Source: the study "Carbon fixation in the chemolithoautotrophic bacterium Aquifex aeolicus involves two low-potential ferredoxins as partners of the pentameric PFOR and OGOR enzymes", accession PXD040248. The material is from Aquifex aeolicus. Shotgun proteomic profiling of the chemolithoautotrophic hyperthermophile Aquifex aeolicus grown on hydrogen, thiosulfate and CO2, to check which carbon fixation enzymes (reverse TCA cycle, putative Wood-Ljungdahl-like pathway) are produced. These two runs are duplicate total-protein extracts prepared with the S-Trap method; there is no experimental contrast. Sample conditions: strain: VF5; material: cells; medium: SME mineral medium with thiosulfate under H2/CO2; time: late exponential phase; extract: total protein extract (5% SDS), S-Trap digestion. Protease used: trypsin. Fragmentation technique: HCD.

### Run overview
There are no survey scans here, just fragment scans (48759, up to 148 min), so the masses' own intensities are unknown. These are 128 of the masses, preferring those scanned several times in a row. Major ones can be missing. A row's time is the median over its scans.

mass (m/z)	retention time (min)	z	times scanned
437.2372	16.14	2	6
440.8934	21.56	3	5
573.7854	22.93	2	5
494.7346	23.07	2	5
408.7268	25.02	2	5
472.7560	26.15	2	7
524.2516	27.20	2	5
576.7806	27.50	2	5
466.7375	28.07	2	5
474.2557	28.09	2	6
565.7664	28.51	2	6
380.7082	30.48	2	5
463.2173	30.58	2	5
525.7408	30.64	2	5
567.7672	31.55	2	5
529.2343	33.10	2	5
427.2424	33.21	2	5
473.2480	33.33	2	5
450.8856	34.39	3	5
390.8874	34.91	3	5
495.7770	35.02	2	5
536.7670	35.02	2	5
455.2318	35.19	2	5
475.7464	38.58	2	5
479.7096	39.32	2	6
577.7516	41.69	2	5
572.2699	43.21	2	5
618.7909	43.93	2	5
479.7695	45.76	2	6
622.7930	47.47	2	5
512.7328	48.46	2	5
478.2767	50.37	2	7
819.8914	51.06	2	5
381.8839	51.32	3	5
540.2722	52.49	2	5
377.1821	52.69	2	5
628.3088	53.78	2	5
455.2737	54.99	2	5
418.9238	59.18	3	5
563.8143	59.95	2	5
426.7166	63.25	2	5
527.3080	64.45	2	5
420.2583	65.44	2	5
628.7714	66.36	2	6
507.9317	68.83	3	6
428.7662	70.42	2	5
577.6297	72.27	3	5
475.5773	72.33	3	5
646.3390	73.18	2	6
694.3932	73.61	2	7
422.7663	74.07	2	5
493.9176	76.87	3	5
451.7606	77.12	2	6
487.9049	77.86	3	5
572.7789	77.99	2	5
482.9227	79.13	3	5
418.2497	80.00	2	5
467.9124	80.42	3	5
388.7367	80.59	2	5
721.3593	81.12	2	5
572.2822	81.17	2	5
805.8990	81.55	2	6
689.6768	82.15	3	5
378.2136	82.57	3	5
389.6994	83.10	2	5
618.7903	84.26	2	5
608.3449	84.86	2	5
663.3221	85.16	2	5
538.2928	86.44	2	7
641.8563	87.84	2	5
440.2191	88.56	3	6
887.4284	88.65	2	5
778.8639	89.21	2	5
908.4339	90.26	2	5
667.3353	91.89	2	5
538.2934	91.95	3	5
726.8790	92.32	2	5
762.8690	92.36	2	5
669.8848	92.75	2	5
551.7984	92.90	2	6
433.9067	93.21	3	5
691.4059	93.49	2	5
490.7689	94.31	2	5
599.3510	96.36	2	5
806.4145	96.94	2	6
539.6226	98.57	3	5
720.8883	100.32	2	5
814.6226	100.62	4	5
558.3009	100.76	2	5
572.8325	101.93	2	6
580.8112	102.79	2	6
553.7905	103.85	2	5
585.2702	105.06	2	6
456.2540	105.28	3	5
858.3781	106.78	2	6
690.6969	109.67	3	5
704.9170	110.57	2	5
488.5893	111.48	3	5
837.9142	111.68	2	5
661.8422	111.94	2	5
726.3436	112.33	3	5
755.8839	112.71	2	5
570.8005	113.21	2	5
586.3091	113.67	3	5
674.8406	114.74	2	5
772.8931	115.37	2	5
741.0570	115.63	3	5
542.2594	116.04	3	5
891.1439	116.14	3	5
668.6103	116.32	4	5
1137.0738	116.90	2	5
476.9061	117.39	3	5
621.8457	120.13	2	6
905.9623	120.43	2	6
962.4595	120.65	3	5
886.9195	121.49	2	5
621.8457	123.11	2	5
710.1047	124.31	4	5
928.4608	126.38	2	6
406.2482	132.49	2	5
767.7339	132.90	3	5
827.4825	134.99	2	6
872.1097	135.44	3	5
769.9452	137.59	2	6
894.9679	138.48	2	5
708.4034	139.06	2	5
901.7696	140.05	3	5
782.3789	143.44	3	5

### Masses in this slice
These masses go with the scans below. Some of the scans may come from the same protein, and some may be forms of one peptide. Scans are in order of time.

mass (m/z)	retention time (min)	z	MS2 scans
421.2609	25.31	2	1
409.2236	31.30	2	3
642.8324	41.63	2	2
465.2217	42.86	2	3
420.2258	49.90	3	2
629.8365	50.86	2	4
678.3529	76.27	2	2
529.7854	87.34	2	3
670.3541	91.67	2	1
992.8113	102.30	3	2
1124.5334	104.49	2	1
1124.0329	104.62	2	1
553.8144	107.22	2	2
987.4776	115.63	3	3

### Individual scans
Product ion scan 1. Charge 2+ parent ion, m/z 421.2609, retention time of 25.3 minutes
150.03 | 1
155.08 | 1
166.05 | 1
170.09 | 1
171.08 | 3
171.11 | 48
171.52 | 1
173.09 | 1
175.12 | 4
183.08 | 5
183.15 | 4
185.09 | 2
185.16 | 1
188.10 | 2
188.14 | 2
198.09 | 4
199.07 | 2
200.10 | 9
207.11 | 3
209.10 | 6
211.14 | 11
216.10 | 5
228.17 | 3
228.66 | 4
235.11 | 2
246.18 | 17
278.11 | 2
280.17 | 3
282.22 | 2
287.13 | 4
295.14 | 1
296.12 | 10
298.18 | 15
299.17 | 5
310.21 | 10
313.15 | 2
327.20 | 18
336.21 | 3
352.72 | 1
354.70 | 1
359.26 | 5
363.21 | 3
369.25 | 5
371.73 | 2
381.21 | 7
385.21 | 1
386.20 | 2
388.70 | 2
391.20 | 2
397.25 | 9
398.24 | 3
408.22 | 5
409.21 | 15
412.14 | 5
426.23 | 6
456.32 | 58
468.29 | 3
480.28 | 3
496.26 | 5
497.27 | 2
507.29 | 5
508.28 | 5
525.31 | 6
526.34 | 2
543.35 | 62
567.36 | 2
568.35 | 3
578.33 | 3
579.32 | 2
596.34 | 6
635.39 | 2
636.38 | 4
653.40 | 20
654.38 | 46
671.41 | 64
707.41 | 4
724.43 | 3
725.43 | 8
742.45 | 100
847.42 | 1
Marked peaks: 246.18 = y2; 359.26 = y3; 456.32 = y4; 228.66 = y4++; 543.35 = y5; 671.41 = y6; 336.21 = y6++; 742.45 = y7; 371.73 = y7++; 171.11 = b2; 299.17 = b3; 386.20 = b4; 596.34 = b6; 228.17 = y2-H2O; 653.40 = y6-H2O; 654.38 = y6-NH3; 327.20 = y6-H2O++; 724.43 = y7-H2O; 725.43 = y7-NH3; 363.21 = y7-NH3++; 578.33 = b6-H2O; 579.32 = b6-NH3; 183.15 = int PL-CO; 185.09 = int SP; 188.10 = int QS-CO; 198.09 = int QS-H2O; 200.10 = int AQ; 211.14 = int PL; 216.10 = int QS; 280.17 = int SPL-H2O; 287.13 = int AQS; 295.14 = int QSP-H2O; 298.18 = int SPL; 310.21 = int PLV; 313.15 = int QSP; 397.25 = int SPLV; 426.23 = int QSPL
Candidate: VAQSPLVK [almost certain]
From: Phosphoribosylamine--glycine ligase (purD, O66949)

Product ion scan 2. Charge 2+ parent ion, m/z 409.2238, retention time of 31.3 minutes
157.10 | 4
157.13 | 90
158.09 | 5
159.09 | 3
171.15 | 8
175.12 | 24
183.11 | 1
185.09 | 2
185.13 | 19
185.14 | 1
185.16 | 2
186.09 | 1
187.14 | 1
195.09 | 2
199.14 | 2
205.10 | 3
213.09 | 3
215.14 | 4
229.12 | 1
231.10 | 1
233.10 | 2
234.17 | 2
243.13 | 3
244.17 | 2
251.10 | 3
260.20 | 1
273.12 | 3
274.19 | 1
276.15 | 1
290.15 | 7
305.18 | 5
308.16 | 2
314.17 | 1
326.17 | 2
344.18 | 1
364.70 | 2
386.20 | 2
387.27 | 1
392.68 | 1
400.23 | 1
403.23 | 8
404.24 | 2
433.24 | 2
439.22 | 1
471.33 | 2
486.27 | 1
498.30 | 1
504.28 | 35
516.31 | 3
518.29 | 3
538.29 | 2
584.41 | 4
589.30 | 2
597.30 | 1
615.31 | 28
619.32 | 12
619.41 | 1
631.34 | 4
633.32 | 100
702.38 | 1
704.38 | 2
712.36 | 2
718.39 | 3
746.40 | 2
Marked peaks: 175.12 = y1; 290.15 = y2; 403.23 = y3; 504.28 = y4; 633.32 = y5; 746.40 = y6; 185.13 = b2; 314.17 = b3; 158.09 = y1-NH3; 273.12 = y2-NH3; 386.20 = y3-NH3; 486.27 = y4-H2O; 615.31 = y5-H2O; 308.16 = y5-H2O++; 364.70 = y6-H2O++; 157.13 = a2; 187.14 = int TL-CO; 213.09 = int ET-H2O; 215.14 = int TL; 229.12 = int LD; 231.10 = int ET; 243.13 = int IE; 326.17 = int IET-H2O; 344.18 = int IET
Candidate: AIETLDR [almost certain]
From: Phosphoribosylamine--glycine ligase (purD, O66949)
Probably co-isolated: VVWQSAK/2 at m/z 409.23, with 199.14 = b2; 305.18 = y3; 433.24 = y4; 619.32 = y5; 718.39 = y6

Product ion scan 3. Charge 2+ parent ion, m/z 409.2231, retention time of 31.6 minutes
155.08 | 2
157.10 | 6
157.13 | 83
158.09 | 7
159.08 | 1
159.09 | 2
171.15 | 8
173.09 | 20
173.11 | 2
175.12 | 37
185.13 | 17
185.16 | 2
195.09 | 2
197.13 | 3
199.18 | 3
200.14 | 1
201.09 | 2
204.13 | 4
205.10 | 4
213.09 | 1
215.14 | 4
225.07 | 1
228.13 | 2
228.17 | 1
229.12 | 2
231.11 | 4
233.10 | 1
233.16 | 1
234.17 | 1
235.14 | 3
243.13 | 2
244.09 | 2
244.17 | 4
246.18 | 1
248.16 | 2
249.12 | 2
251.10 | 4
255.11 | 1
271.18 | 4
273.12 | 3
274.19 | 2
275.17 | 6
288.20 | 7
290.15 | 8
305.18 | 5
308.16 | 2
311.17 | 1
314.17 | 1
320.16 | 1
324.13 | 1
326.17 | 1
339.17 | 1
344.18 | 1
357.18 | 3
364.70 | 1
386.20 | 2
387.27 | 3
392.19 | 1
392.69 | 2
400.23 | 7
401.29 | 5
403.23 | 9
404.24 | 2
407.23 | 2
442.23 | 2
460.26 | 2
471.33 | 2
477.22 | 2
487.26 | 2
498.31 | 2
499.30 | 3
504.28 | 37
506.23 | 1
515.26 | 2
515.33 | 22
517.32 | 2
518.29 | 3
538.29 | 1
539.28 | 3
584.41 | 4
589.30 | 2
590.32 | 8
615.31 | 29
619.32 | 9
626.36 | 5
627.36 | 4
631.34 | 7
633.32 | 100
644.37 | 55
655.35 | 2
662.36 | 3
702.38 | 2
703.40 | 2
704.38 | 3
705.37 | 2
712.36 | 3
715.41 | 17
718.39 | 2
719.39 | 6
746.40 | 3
The same precursor as scan 2 and at about the same time. Recurring here: that scan's b2, b3, y1, y2, y3, y4, y5 and y6.
Marked peaks: 175.12 = y1; 290.15 = y2; 403.23 = y3; 504.28 = y4; 633.32 = y5; 746.40 = y6; 185.13 = b2; 314.17 = b3; 158.09 = y1-NH3; 273.12 = y2-NH3; 386.20 = y3-NH3; 615.31 = y5-H2O; 364.70 = y6-H2O++; 157.13 = a2; 197.13 = int TL-H2O; 215.14 = int TL; 229.12 = int LD; 243.13 = int IE
Candidate: AIETLDR [almost certain]
From: Phosphoribosylamine--glycine ligase (purD, O66949)
Probably co-isolated: TAENLIR/2 at m/z 408.73, with 173.09 = b2; 288.20 = y2; 401.29 = y3; 515.33 = y4; 644.37 = y5; 715.41 = y6

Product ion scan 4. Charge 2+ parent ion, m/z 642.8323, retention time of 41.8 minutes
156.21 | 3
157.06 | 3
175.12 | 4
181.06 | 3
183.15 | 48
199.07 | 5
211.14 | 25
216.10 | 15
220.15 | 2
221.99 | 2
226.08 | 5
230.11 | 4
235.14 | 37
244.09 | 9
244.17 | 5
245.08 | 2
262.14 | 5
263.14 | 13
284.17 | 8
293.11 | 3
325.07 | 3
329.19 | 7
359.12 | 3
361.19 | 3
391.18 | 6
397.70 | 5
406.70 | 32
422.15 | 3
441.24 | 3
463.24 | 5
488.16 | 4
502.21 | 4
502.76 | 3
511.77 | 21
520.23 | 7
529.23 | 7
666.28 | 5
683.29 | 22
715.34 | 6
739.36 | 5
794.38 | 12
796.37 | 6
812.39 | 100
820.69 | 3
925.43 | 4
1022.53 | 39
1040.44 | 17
Marked peaks: 284.17 = y2; 715.34 = y6; 812.39 = y7; 406.70 = y7++; 463.24 = y8++; 1022.53 = y9; 511.77 = y9++; 263.14 = b2; 794.38 = y7-H2O; 397.70 = y7-H2O++; 502.76 = y9-H2O++; 235.14 = a2; 183.15 = int PL-CO; 211.14 = int PL; 216.10 = int SQ; 666.28 = int PTSQDH
Candidate: YVPLPTSQDHK [almost certain]
From: Phosphoribosylamine--glycine ligase (purD, O66949)
Probably co-isolated: NEDEIYEEDK/2 at m/z 642.27, with 244.09 = b2; 262.14 = y2; 359.12 = b3; 391.18 = y3; 520.23 = y4; 683.29 = y5; 796.37 = y6; 1040.44 = y8

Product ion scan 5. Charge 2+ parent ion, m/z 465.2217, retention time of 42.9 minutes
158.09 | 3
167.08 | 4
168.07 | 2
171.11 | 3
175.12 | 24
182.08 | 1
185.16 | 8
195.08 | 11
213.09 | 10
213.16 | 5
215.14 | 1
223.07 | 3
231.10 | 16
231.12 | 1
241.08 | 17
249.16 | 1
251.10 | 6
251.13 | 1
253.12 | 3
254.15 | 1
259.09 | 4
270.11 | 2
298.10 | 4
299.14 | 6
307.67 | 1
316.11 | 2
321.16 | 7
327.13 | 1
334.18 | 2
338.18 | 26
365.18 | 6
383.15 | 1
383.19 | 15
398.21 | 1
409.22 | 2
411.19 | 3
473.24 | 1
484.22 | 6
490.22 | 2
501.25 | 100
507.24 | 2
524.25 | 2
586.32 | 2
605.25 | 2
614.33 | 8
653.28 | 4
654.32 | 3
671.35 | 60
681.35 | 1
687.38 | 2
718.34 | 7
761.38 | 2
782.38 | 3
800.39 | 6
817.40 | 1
Marked peaks: 175.12 = y1; 338.18 = y2; 501.25 = y3; 614.33 = y4; 307.67 = y4++; 671.35 = y5; 800.39 = y6; 259.09 = b2; 316.11 = b3; 158.09 = y1-NH3; 321.16 = y2-NH3; 484.22 = y3-NH3; 782.38 = y6-H2O; 241.08 = b2-H2O; 298.10 = b3-H2O; 411.19 = b4-H2O; 231.10 = a2; 171.11 = int GI; 299.14 = int YY-CO; 327.13 = int YY; 334.18 = int GIY
Candidate: EEGIYYR [almost certain]
From: Phosphoribosylamine--glycine ligase (purD, O66949)

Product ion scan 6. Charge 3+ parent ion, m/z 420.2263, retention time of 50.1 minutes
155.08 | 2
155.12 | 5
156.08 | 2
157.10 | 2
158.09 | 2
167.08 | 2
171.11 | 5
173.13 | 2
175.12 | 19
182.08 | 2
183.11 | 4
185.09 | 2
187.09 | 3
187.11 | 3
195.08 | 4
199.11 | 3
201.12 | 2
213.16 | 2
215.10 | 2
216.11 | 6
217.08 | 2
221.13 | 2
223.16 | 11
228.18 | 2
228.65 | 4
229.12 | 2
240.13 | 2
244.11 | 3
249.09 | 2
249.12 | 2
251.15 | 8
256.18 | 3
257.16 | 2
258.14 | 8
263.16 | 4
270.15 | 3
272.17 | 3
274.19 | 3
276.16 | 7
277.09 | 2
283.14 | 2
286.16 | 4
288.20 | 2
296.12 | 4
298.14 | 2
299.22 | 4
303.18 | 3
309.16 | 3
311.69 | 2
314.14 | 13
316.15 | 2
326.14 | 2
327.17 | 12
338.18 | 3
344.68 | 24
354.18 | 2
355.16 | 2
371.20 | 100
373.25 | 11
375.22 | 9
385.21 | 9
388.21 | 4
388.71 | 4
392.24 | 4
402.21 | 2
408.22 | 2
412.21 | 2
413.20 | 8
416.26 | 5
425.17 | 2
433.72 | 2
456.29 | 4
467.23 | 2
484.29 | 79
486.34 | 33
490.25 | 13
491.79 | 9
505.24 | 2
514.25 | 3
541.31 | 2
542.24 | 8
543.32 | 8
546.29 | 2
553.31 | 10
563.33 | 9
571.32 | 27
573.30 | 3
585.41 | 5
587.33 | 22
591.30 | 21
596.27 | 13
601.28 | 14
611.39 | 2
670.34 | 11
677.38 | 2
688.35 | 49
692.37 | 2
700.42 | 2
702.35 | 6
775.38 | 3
Marked peaks: 276.16 = y2; 375.22 = y3; 490.25 = y4; 591.30 = y5; 688.35 = y6; 344.68 = y6++; 775.38 = y7; 256.18 = b2; 371.20 = b3; 484.29 = b4; 571.32 = b5; 286.16 = b5++; 258.14 = y2-H2O; 670.34 = y6-H2O; 354.18 = b3-NH3; 553.31 = b5-H2O; 433.72 = b8-H2O++; 228.18 = a2; 456.29 = a4; 543.32 = a5; 157.10 = int SP-CO; 167.08 = int SP-H2O; 171.11 = int PT-CO; 173.13 = int IS-CO; 183.11 = int IS-H2O; 185.09 = int SP; 187.11 = int VD-CO; 199.11 = int PT; 201.12 = int IS; 215.10 = int VD; 217.08 = int TD; 229.12 = int DI; 296.12 = int PTD-H2O; 298.14 = int DIS-H2O; 314.14 = int PTD; 316.15 = int DIS; 413.20 = int DISP; 542.24 = int PTDVE
Candidate: RVDISPTDVEK [almost certain]
From: Phosphoribosylamine--glycine ligase (purD, O66949)

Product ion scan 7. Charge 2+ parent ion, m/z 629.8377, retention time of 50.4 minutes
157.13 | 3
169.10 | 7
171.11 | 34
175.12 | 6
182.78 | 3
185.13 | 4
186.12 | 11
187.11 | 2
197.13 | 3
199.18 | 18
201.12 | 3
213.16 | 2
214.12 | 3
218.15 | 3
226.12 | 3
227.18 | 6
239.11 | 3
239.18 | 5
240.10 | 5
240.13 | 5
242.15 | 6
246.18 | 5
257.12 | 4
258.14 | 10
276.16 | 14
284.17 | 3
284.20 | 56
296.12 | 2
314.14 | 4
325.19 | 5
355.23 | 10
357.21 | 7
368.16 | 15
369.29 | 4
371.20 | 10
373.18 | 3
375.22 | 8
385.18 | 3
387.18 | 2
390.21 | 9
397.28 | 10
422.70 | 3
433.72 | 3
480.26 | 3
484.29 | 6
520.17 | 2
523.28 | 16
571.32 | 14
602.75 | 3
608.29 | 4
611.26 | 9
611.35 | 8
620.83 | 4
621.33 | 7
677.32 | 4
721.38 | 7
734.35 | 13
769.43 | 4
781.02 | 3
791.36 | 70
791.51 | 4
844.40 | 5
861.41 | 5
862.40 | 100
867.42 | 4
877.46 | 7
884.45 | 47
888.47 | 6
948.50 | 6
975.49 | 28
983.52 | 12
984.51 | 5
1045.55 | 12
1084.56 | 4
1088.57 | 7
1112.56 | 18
The same neutral mass as scan 6, at another charge and at about the same time. Recurring here: that scan's b3, b4, b5 and y3.
Marked peaks: 375.22 = y3; 888.47 = y8; 371.20 = b3; 484.29 = b4; 571.32 = b5; 769.43 = b7; 884.45 = b8; 983.52 = b9; 1112.56 = b10; 258.14 = y2-H2O; 357.21 = y3-H2O; 1084.56 = y10-H2O; 867.42 = b8-NH3; 433.72 = b8-H2O++; 620.83 = p-H2O++; 621.33 = p-NH3++; 296.12 = int PTD-H2O; 314.14 = int PTD
Candidate: RVDISPTDVEK [almost certain]
From: Phosphoribosylamine--glycine ligase (purD, O66949)
Probably co-isolated: NVPAGVGSTSEIK/2 at m/z 629.84, with 214.12 = b2; 721.38 = y7; 877.46 = y9; 948.50 = y10; 1045.55 = y11

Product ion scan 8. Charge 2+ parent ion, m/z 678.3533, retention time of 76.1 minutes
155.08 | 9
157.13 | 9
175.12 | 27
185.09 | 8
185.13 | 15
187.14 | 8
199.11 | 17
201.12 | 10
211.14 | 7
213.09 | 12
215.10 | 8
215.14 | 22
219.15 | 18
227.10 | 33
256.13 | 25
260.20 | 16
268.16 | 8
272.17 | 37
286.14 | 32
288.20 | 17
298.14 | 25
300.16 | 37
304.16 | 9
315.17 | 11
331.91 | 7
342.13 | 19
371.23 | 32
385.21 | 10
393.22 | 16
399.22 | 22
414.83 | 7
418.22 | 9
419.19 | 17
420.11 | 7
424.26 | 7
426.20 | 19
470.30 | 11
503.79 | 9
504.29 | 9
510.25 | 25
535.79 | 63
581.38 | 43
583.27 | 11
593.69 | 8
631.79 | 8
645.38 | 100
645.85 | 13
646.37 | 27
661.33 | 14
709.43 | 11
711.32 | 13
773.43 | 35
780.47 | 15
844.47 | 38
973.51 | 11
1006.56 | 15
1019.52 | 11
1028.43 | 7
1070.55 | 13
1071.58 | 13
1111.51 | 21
Marked peaks: 175.12 = y1; 645.38 = y5; 773.43 = y6; 844.47 = y7; 973.51 = y8; 535.79 = y9++; 286.14 = b3; 583.27 = b6; 581.38 = y5-CH4SO; 709.43 = y6-CH4SO; 780.47 = y7-CH4SO; 298.14 = int PEA; 342.13 = int DPE; 426.20 = int PEAQ
Candidate: LGDPEAQPILM(+15.99)R [almost certain]
From: Phosphoribosylamine--glycine ligase (purD, O66949)

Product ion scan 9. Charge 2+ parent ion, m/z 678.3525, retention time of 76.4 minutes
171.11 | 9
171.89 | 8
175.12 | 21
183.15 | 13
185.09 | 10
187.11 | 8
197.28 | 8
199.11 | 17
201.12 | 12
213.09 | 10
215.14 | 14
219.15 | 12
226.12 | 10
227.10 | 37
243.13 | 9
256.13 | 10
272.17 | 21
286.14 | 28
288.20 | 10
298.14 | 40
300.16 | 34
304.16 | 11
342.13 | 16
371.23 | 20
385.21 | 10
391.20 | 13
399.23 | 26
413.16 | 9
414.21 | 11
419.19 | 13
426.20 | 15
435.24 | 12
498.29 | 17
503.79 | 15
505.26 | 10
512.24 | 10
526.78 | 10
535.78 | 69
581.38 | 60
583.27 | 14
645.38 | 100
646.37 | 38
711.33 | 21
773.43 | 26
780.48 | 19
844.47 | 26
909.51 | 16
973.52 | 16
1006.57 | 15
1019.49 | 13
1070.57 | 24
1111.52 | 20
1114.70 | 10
The same precursor as scan 8 and at about the same time. The peaks in common include that scan's b3, b6, y1, y5, y6, y7, y8 and y9++.
Marked peaks: 175.12 = y1; 435.24 = y3; 645.38 = y5; 773.43 = y6; 844.47 = y7; 973.52 = y8; 1070.57 = y9; 535.78 = y9++; 171.11 = b2; 286.14 = b3; 512.24 = b5; 583.27 = b6; 711.33 = b7; 581.38 = y5-CH4SO; 780.48 = y7-CH4SO; 909.51 = y8-CH4SO; 1006.57 = y9-CH4SO; 503.79 = y9-CH4SO++; 526.78 = y9-H2O++; 298.14 = int PEA; 413.16 = int DPEA; 426.20 = int PEAQ
Candidate: LGDPEAQPILM(+15.99)R [almost certain]
From: Phosphoribosylamine--glycine ligase (purD, O66949)

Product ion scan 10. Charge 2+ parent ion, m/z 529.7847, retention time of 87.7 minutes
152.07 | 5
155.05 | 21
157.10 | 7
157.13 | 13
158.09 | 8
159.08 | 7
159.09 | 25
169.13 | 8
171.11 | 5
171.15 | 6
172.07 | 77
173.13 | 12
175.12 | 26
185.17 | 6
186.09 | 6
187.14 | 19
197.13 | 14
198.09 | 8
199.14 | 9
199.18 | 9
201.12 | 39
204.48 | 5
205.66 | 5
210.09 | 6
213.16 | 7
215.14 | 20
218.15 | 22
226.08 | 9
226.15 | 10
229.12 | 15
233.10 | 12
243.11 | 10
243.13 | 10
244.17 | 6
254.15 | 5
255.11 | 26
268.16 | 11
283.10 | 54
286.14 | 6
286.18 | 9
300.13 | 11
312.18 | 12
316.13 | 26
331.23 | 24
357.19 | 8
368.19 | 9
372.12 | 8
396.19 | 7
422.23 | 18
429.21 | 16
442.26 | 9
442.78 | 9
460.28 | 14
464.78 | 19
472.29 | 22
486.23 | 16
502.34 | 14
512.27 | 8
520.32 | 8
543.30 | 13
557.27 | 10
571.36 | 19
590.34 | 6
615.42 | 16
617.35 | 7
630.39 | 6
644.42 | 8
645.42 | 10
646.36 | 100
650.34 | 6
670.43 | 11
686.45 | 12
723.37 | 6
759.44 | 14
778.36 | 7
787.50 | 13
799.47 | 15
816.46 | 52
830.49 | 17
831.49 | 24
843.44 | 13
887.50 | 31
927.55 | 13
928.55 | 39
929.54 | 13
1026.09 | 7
Marked peaks: 218.15 = y2; 331.23 = y3; 460.28 = y4; 646.36 = y5; 759.44 = y6; 816.46 = y7; 887.50 = y8; 172.07 = b2; 243.11 = b3; 300.13 = b4; 201.12 = y2-NH3; 442.26 = y4-H2O; 155.05 = b2-NH3; 226.08 = b3-NH3; 283.10 = b4-NH3; 396.19 = b5-NH3; 429.21 = int IWE; 486.23 = int GIWE; 159.09 = Imm-W
Candidate: GNAGIWEIAK [almost certain]
From: Phosphoribosylamine--glycine ligase (purD, O66949)

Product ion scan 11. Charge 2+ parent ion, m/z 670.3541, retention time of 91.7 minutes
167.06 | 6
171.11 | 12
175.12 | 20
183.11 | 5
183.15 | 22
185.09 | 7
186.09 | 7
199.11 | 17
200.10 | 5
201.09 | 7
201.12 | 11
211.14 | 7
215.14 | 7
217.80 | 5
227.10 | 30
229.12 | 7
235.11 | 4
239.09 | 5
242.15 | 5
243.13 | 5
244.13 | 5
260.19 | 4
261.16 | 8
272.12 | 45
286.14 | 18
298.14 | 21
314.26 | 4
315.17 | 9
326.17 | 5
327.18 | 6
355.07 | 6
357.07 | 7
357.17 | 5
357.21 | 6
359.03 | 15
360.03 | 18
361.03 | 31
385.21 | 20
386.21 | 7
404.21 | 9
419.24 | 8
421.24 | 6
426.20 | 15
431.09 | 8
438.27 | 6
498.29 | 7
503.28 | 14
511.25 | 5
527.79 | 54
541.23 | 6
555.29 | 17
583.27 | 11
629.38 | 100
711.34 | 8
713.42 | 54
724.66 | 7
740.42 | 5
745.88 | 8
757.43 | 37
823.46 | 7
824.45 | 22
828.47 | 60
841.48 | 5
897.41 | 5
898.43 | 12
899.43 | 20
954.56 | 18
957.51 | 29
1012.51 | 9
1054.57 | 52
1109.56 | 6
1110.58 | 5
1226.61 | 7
Relative to scan 9, this peptide measures about 16.00 Da lighter. The peaks in common include scan 9's b2, b3, b6 and y1. Shifted by that mass: scan 9's y3 to 419.24, y5 to 629.38, y6 to 757.43, y7 to 828.47, y8 to 957.51.
Marked peaks: 175.12 = y1; 419.24 = y3; 629.38 = y5; 757.43 = y6; 828.47 = y7; 957.51 = y8; 1054.57 = y9; 527.79 = y9++; 1226.61 = y11; 171.11 = b2; 286.14 = b3; 583.27 = b6; 740.42 = y6-NH3; 298.14 = int PEA; 426.20 = int PEAQ
Candidate: LGDPEAQPILMR [almost certain]
From: Phosphoribosylamine--glycine ligase (purD, O66949)
Probably co-isolated: AAELLQPIVQEK/2 at m/z 669.88, with 272.12 = b3; 385.21 = b4; 404.21 = y3; 503.28 = y4; 713.42 = y6; 841.48 = y7; 954.56 = y8

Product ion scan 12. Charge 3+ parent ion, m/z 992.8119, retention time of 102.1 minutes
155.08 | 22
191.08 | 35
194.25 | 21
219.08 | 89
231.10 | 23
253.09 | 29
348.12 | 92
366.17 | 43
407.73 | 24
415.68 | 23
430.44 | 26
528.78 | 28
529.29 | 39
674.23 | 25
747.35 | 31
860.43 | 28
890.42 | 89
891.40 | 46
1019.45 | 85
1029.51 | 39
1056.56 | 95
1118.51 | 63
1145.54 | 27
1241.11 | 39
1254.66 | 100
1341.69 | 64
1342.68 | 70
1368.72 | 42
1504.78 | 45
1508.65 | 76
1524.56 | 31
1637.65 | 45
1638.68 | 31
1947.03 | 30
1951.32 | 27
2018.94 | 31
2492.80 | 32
Marked peaks: 747.35 = y6; 860.43 = y7; 1056.56 = y9; 528.78 = y9++; 1254.66 = y11; 1341.69 = y12; 1504.78 = y13; 890.42 = y16++; 1342.68 = y12 iso1
Candidate: LLDEDKGPNTGGM(+15.99)GAYSPTPVINEEVEK [highly likely]
From: Phosphoribosylamine--glycine ligase (purD, O66949)

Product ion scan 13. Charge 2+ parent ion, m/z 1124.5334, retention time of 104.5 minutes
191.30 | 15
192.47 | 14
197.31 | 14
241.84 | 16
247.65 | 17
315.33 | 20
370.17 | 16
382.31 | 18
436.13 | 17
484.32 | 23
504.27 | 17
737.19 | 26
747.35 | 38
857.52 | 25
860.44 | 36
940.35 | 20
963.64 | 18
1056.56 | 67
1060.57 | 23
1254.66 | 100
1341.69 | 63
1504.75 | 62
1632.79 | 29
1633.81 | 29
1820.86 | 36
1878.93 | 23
Marked peaks: 504.27 = y4; 747.35 = y6; 860.44 = y7; 1056.56 = y9; 1254.66 = y11; 1341.69 = y12; 1504.75 = y13; 1632.79 = y15; 1820.86 = y17; 370.17 = b4
Candidate: GPNTGGMGAYSPTPVINEEVEK as its M+1 isotope [highly likely]
From: Phosphoribosylamine--glycine ligase (purD, O66949)

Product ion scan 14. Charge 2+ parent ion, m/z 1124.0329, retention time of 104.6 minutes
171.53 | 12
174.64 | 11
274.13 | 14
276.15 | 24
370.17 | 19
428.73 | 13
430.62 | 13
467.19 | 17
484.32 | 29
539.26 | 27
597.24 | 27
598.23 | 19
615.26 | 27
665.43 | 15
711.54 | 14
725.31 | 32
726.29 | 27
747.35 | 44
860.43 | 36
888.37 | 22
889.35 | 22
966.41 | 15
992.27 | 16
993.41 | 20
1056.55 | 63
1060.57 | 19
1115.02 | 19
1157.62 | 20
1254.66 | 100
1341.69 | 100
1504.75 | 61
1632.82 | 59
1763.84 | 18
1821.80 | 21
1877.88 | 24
Compared with scan 12, the neutral mass is about 729.36 Da lighter. Recurring here: scan 12's y6, y7, y9, y11, y12 and y13.
Marked peaks: 276.15 = y2; 747.35 = y6; 860.43 = y7; 1056.55 = y9; 1157.62 = y10; 1254.66 = y11; 1341.69 = y12; 1504.75 = y13; 1632.82 = y15; 1763.84 = y16; 1877.88 = y18; 370.17 = b4; 615.26 = b7; 993.41 = b11; 467.19 = b6-NH3; 597.24 = b7-H2O; 598.23 = b7-NH3; 725.31 = b9-H2O; 726.29 = b9-NH3; 888.37 = b10-H2O; 889.35 = b10-NH3; 1115.02 = p-H2O++
Candidate: GPNTGGMGAYSPTPVINEEVEK [almost certain]
From: Phosphoribosylamine--glycine ligase (purD, O66949)

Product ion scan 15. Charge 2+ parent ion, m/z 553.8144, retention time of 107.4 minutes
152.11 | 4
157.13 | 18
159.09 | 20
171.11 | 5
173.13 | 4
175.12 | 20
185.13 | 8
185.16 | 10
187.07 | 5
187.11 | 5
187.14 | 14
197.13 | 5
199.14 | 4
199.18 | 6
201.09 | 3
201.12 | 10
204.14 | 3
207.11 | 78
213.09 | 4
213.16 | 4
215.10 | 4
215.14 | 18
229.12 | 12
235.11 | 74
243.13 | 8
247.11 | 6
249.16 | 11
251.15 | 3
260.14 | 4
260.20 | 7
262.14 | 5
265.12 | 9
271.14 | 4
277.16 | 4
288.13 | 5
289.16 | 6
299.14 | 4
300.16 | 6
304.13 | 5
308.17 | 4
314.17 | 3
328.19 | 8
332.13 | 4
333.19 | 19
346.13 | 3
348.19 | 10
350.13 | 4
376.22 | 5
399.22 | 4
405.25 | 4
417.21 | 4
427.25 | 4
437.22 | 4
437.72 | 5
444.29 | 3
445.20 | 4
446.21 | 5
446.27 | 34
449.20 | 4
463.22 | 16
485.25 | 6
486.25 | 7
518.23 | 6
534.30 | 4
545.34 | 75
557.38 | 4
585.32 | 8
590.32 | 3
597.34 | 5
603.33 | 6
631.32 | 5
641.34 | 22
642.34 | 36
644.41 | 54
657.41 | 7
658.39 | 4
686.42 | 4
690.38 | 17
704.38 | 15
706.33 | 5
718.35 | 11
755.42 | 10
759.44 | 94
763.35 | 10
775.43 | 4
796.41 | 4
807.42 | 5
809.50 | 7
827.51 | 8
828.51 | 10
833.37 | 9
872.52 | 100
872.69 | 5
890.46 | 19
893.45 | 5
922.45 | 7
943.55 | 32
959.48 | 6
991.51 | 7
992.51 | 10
Marked peaks: 175.12 = y1; 333.19 = y3; 446.27 = y4; 545.34 = y5; 644.41 = y6; 759.44 = y7; 872.52 = y8; 943.55 = y9; 235.11 = b2; 348.19 = b3; 463.22 = b4; 207.11 = a2; 157.13 = int AL-CO; 185.13 = int AL; 185.16 = int VL-CO; 187.11 = int DV-CO; 199.14 = int VV; 201.12 = int LD-CO; 213.16 = int VL; 215.10 = int DV; 229.12 = int LD; 300.16 = int ALD; 314.17 = int DVV; 328.19 = int LDV; 399.22 = int ALDV; 427.25 = int LDVV
Candidate: YALDVVLASR [almost certain]
From: Phosphoribosylamine--glycine ligase (purD, O66949)

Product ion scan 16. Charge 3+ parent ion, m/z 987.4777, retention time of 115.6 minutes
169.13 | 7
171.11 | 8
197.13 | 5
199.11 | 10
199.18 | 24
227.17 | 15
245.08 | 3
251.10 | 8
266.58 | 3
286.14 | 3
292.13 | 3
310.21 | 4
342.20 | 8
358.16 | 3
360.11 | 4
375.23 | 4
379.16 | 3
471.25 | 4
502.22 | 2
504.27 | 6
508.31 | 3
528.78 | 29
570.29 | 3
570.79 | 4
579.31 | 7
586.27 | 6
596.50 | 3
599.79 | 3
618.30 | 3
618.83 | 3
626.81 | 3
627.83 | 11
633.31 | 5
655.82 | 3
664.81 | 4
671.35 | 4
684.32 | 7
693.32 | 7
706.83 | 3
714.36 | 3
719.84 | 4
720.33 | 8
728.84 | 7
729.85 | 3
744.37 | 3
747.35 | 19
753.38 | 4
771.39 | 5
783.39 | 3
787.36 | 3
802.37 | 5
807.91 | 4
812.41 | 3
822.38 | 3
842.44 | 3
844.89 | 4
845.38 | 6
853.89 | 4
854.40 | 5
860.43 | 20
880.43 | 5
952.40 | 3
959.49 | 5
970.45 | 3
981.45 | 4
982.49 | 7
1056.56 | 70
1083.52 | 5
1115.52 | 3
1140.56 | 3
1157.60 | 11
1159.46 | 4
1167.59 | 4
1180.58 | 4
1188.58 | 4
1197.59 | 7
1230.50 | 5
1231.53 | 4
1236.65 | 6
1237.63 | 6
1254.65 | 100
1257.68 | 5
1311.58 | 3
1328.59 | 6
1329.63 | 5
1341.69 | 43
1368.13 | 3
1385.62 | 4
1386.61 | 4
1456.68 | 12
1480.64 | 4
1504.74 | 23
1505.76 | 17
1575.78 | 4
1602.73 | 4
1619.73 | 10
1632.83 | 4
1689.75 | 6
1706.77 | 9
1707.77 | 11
Relative to scan 12, this peptide measures about 16.00 Da lighter. Shared peaks include that scan's y6, y7, y9, y9++, y11 and y12.
Marked peaks: 375.23 = y3; 504.27 = y4; 633.31 = y5; 747.35 = y6; 860.43 = y7; 959.49 = y8; 1056.56 = y9; 528.78 = y9++; 1157.60 = y10; 579.31 = y10++; 1254.65 = y11; 627.83 = y11++; 1341.69 = y12; 671.35 = y12++; 1504.74 = y13; 1575.78 = y14; 1632.83 = y15; 227.17 = b2; 342.20 = b3; 471.25 = b4; 586.27 = b5; 714.36 = b6; 771.39 = b7; 982.49 = b9; 1083.52 = b10; 1140.56 = b11; 1197.59 = b12; 1328.59 = b13; 664.81 = b13++; 1385.62 = b14; 693.32 = b14++; 1456.68 = b15; 728.84 = b15++; 1619.73 = b16; 1706.77 = b17; 853.89 = b17++; 842.44 = y7-H2O; 570.29 = y10-H2O++; 570.79 = y10-NH3++; 1236.65 = y11-H2O; 1237.63 = y11-NH3; 618.83 = y11-H2O++; 744.37 = y13-NH3++; 807.91 = y15-H2O++; 981.45 = y19-NH3++; 1115.52 = y22-NH3++; 753.38 = b7-H2O; 1311.58 = b13-NH3; 684.32 = b14-H2O++; 719.84 = b15-H2O++; 720.33 = b15-NH3++; 1602.73 = b16-NH3; 1689.75 = b17-NH3; 844.89 = b17-H2O++; 845.38 = b17-NH3++; 199.18 = a2; 169.13 = int PV-CO; 171.11 = int PT-CO; 197.13 = int PV; 199.11 = int PT; 245.08 = int DE; 251.10 = int YS; 286.14 = int SPT; 292.13 = int GAY; 310.21 = int PVI; 358.16 = int LDE; 360.11 = int DED; 379.16 = int GAYS; 508.31 = int PTPVI; 854.40 = b17++ iso1; 1707.77 = b17 iso1
Candidate: LLDEDKGPNTGGMGAYSPTPVINEEVEK [almost certain]
From: Phosphoribosylamine--glycine ligase (purD, O66949)

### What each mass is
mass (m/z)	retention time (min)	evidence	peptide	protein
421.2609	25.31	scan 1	VAQSPLVK	purD
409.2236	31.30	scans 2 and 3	AIETLDR	purD
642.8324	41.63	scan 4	YVPLPTSQDHK	purD
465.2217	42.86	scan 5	EEGIYYR	purD
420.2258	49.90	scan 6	RVDISPTDVEK	purD
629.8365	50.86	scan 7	RVDISPTDVEK	purD
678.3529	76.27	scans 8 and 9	LGDPEAQPILM(+15.99)R	purD
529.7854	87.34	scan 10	GNAGIWEIAK	purD
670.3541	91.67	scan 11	LGDPEAQPILMR	purD
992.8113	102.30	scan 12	LLDEDKGPNTGGM(+15.99)GAYSPTPVINEEVEK	purD
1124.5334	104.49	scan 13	GPNTGGMGAYSPTPVINEEVEK as its M+1 isotope	purD
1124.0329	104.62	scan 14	GPNTGGMGAYSPTPVINEEVEK	purD
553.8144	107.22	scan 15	YALDVVLASR	purD
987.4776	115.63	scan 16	LLDEDKGPNTGGMGAYSPTPVINEEVEK	purD

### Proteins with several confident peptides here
- Scans 1, 2, 3, 4, 5, 6, 7, 8, 9, 10, 11, 12, 13, 14, 15 and 16: 10 peptides of Phosphoribosylamine--glycine ligase (purD, O66949). These scans cover residues 19-26, 33-53, 162-168, 204-214, 216-243, 259-265, 288-299 and 325-334 of its 424 residues.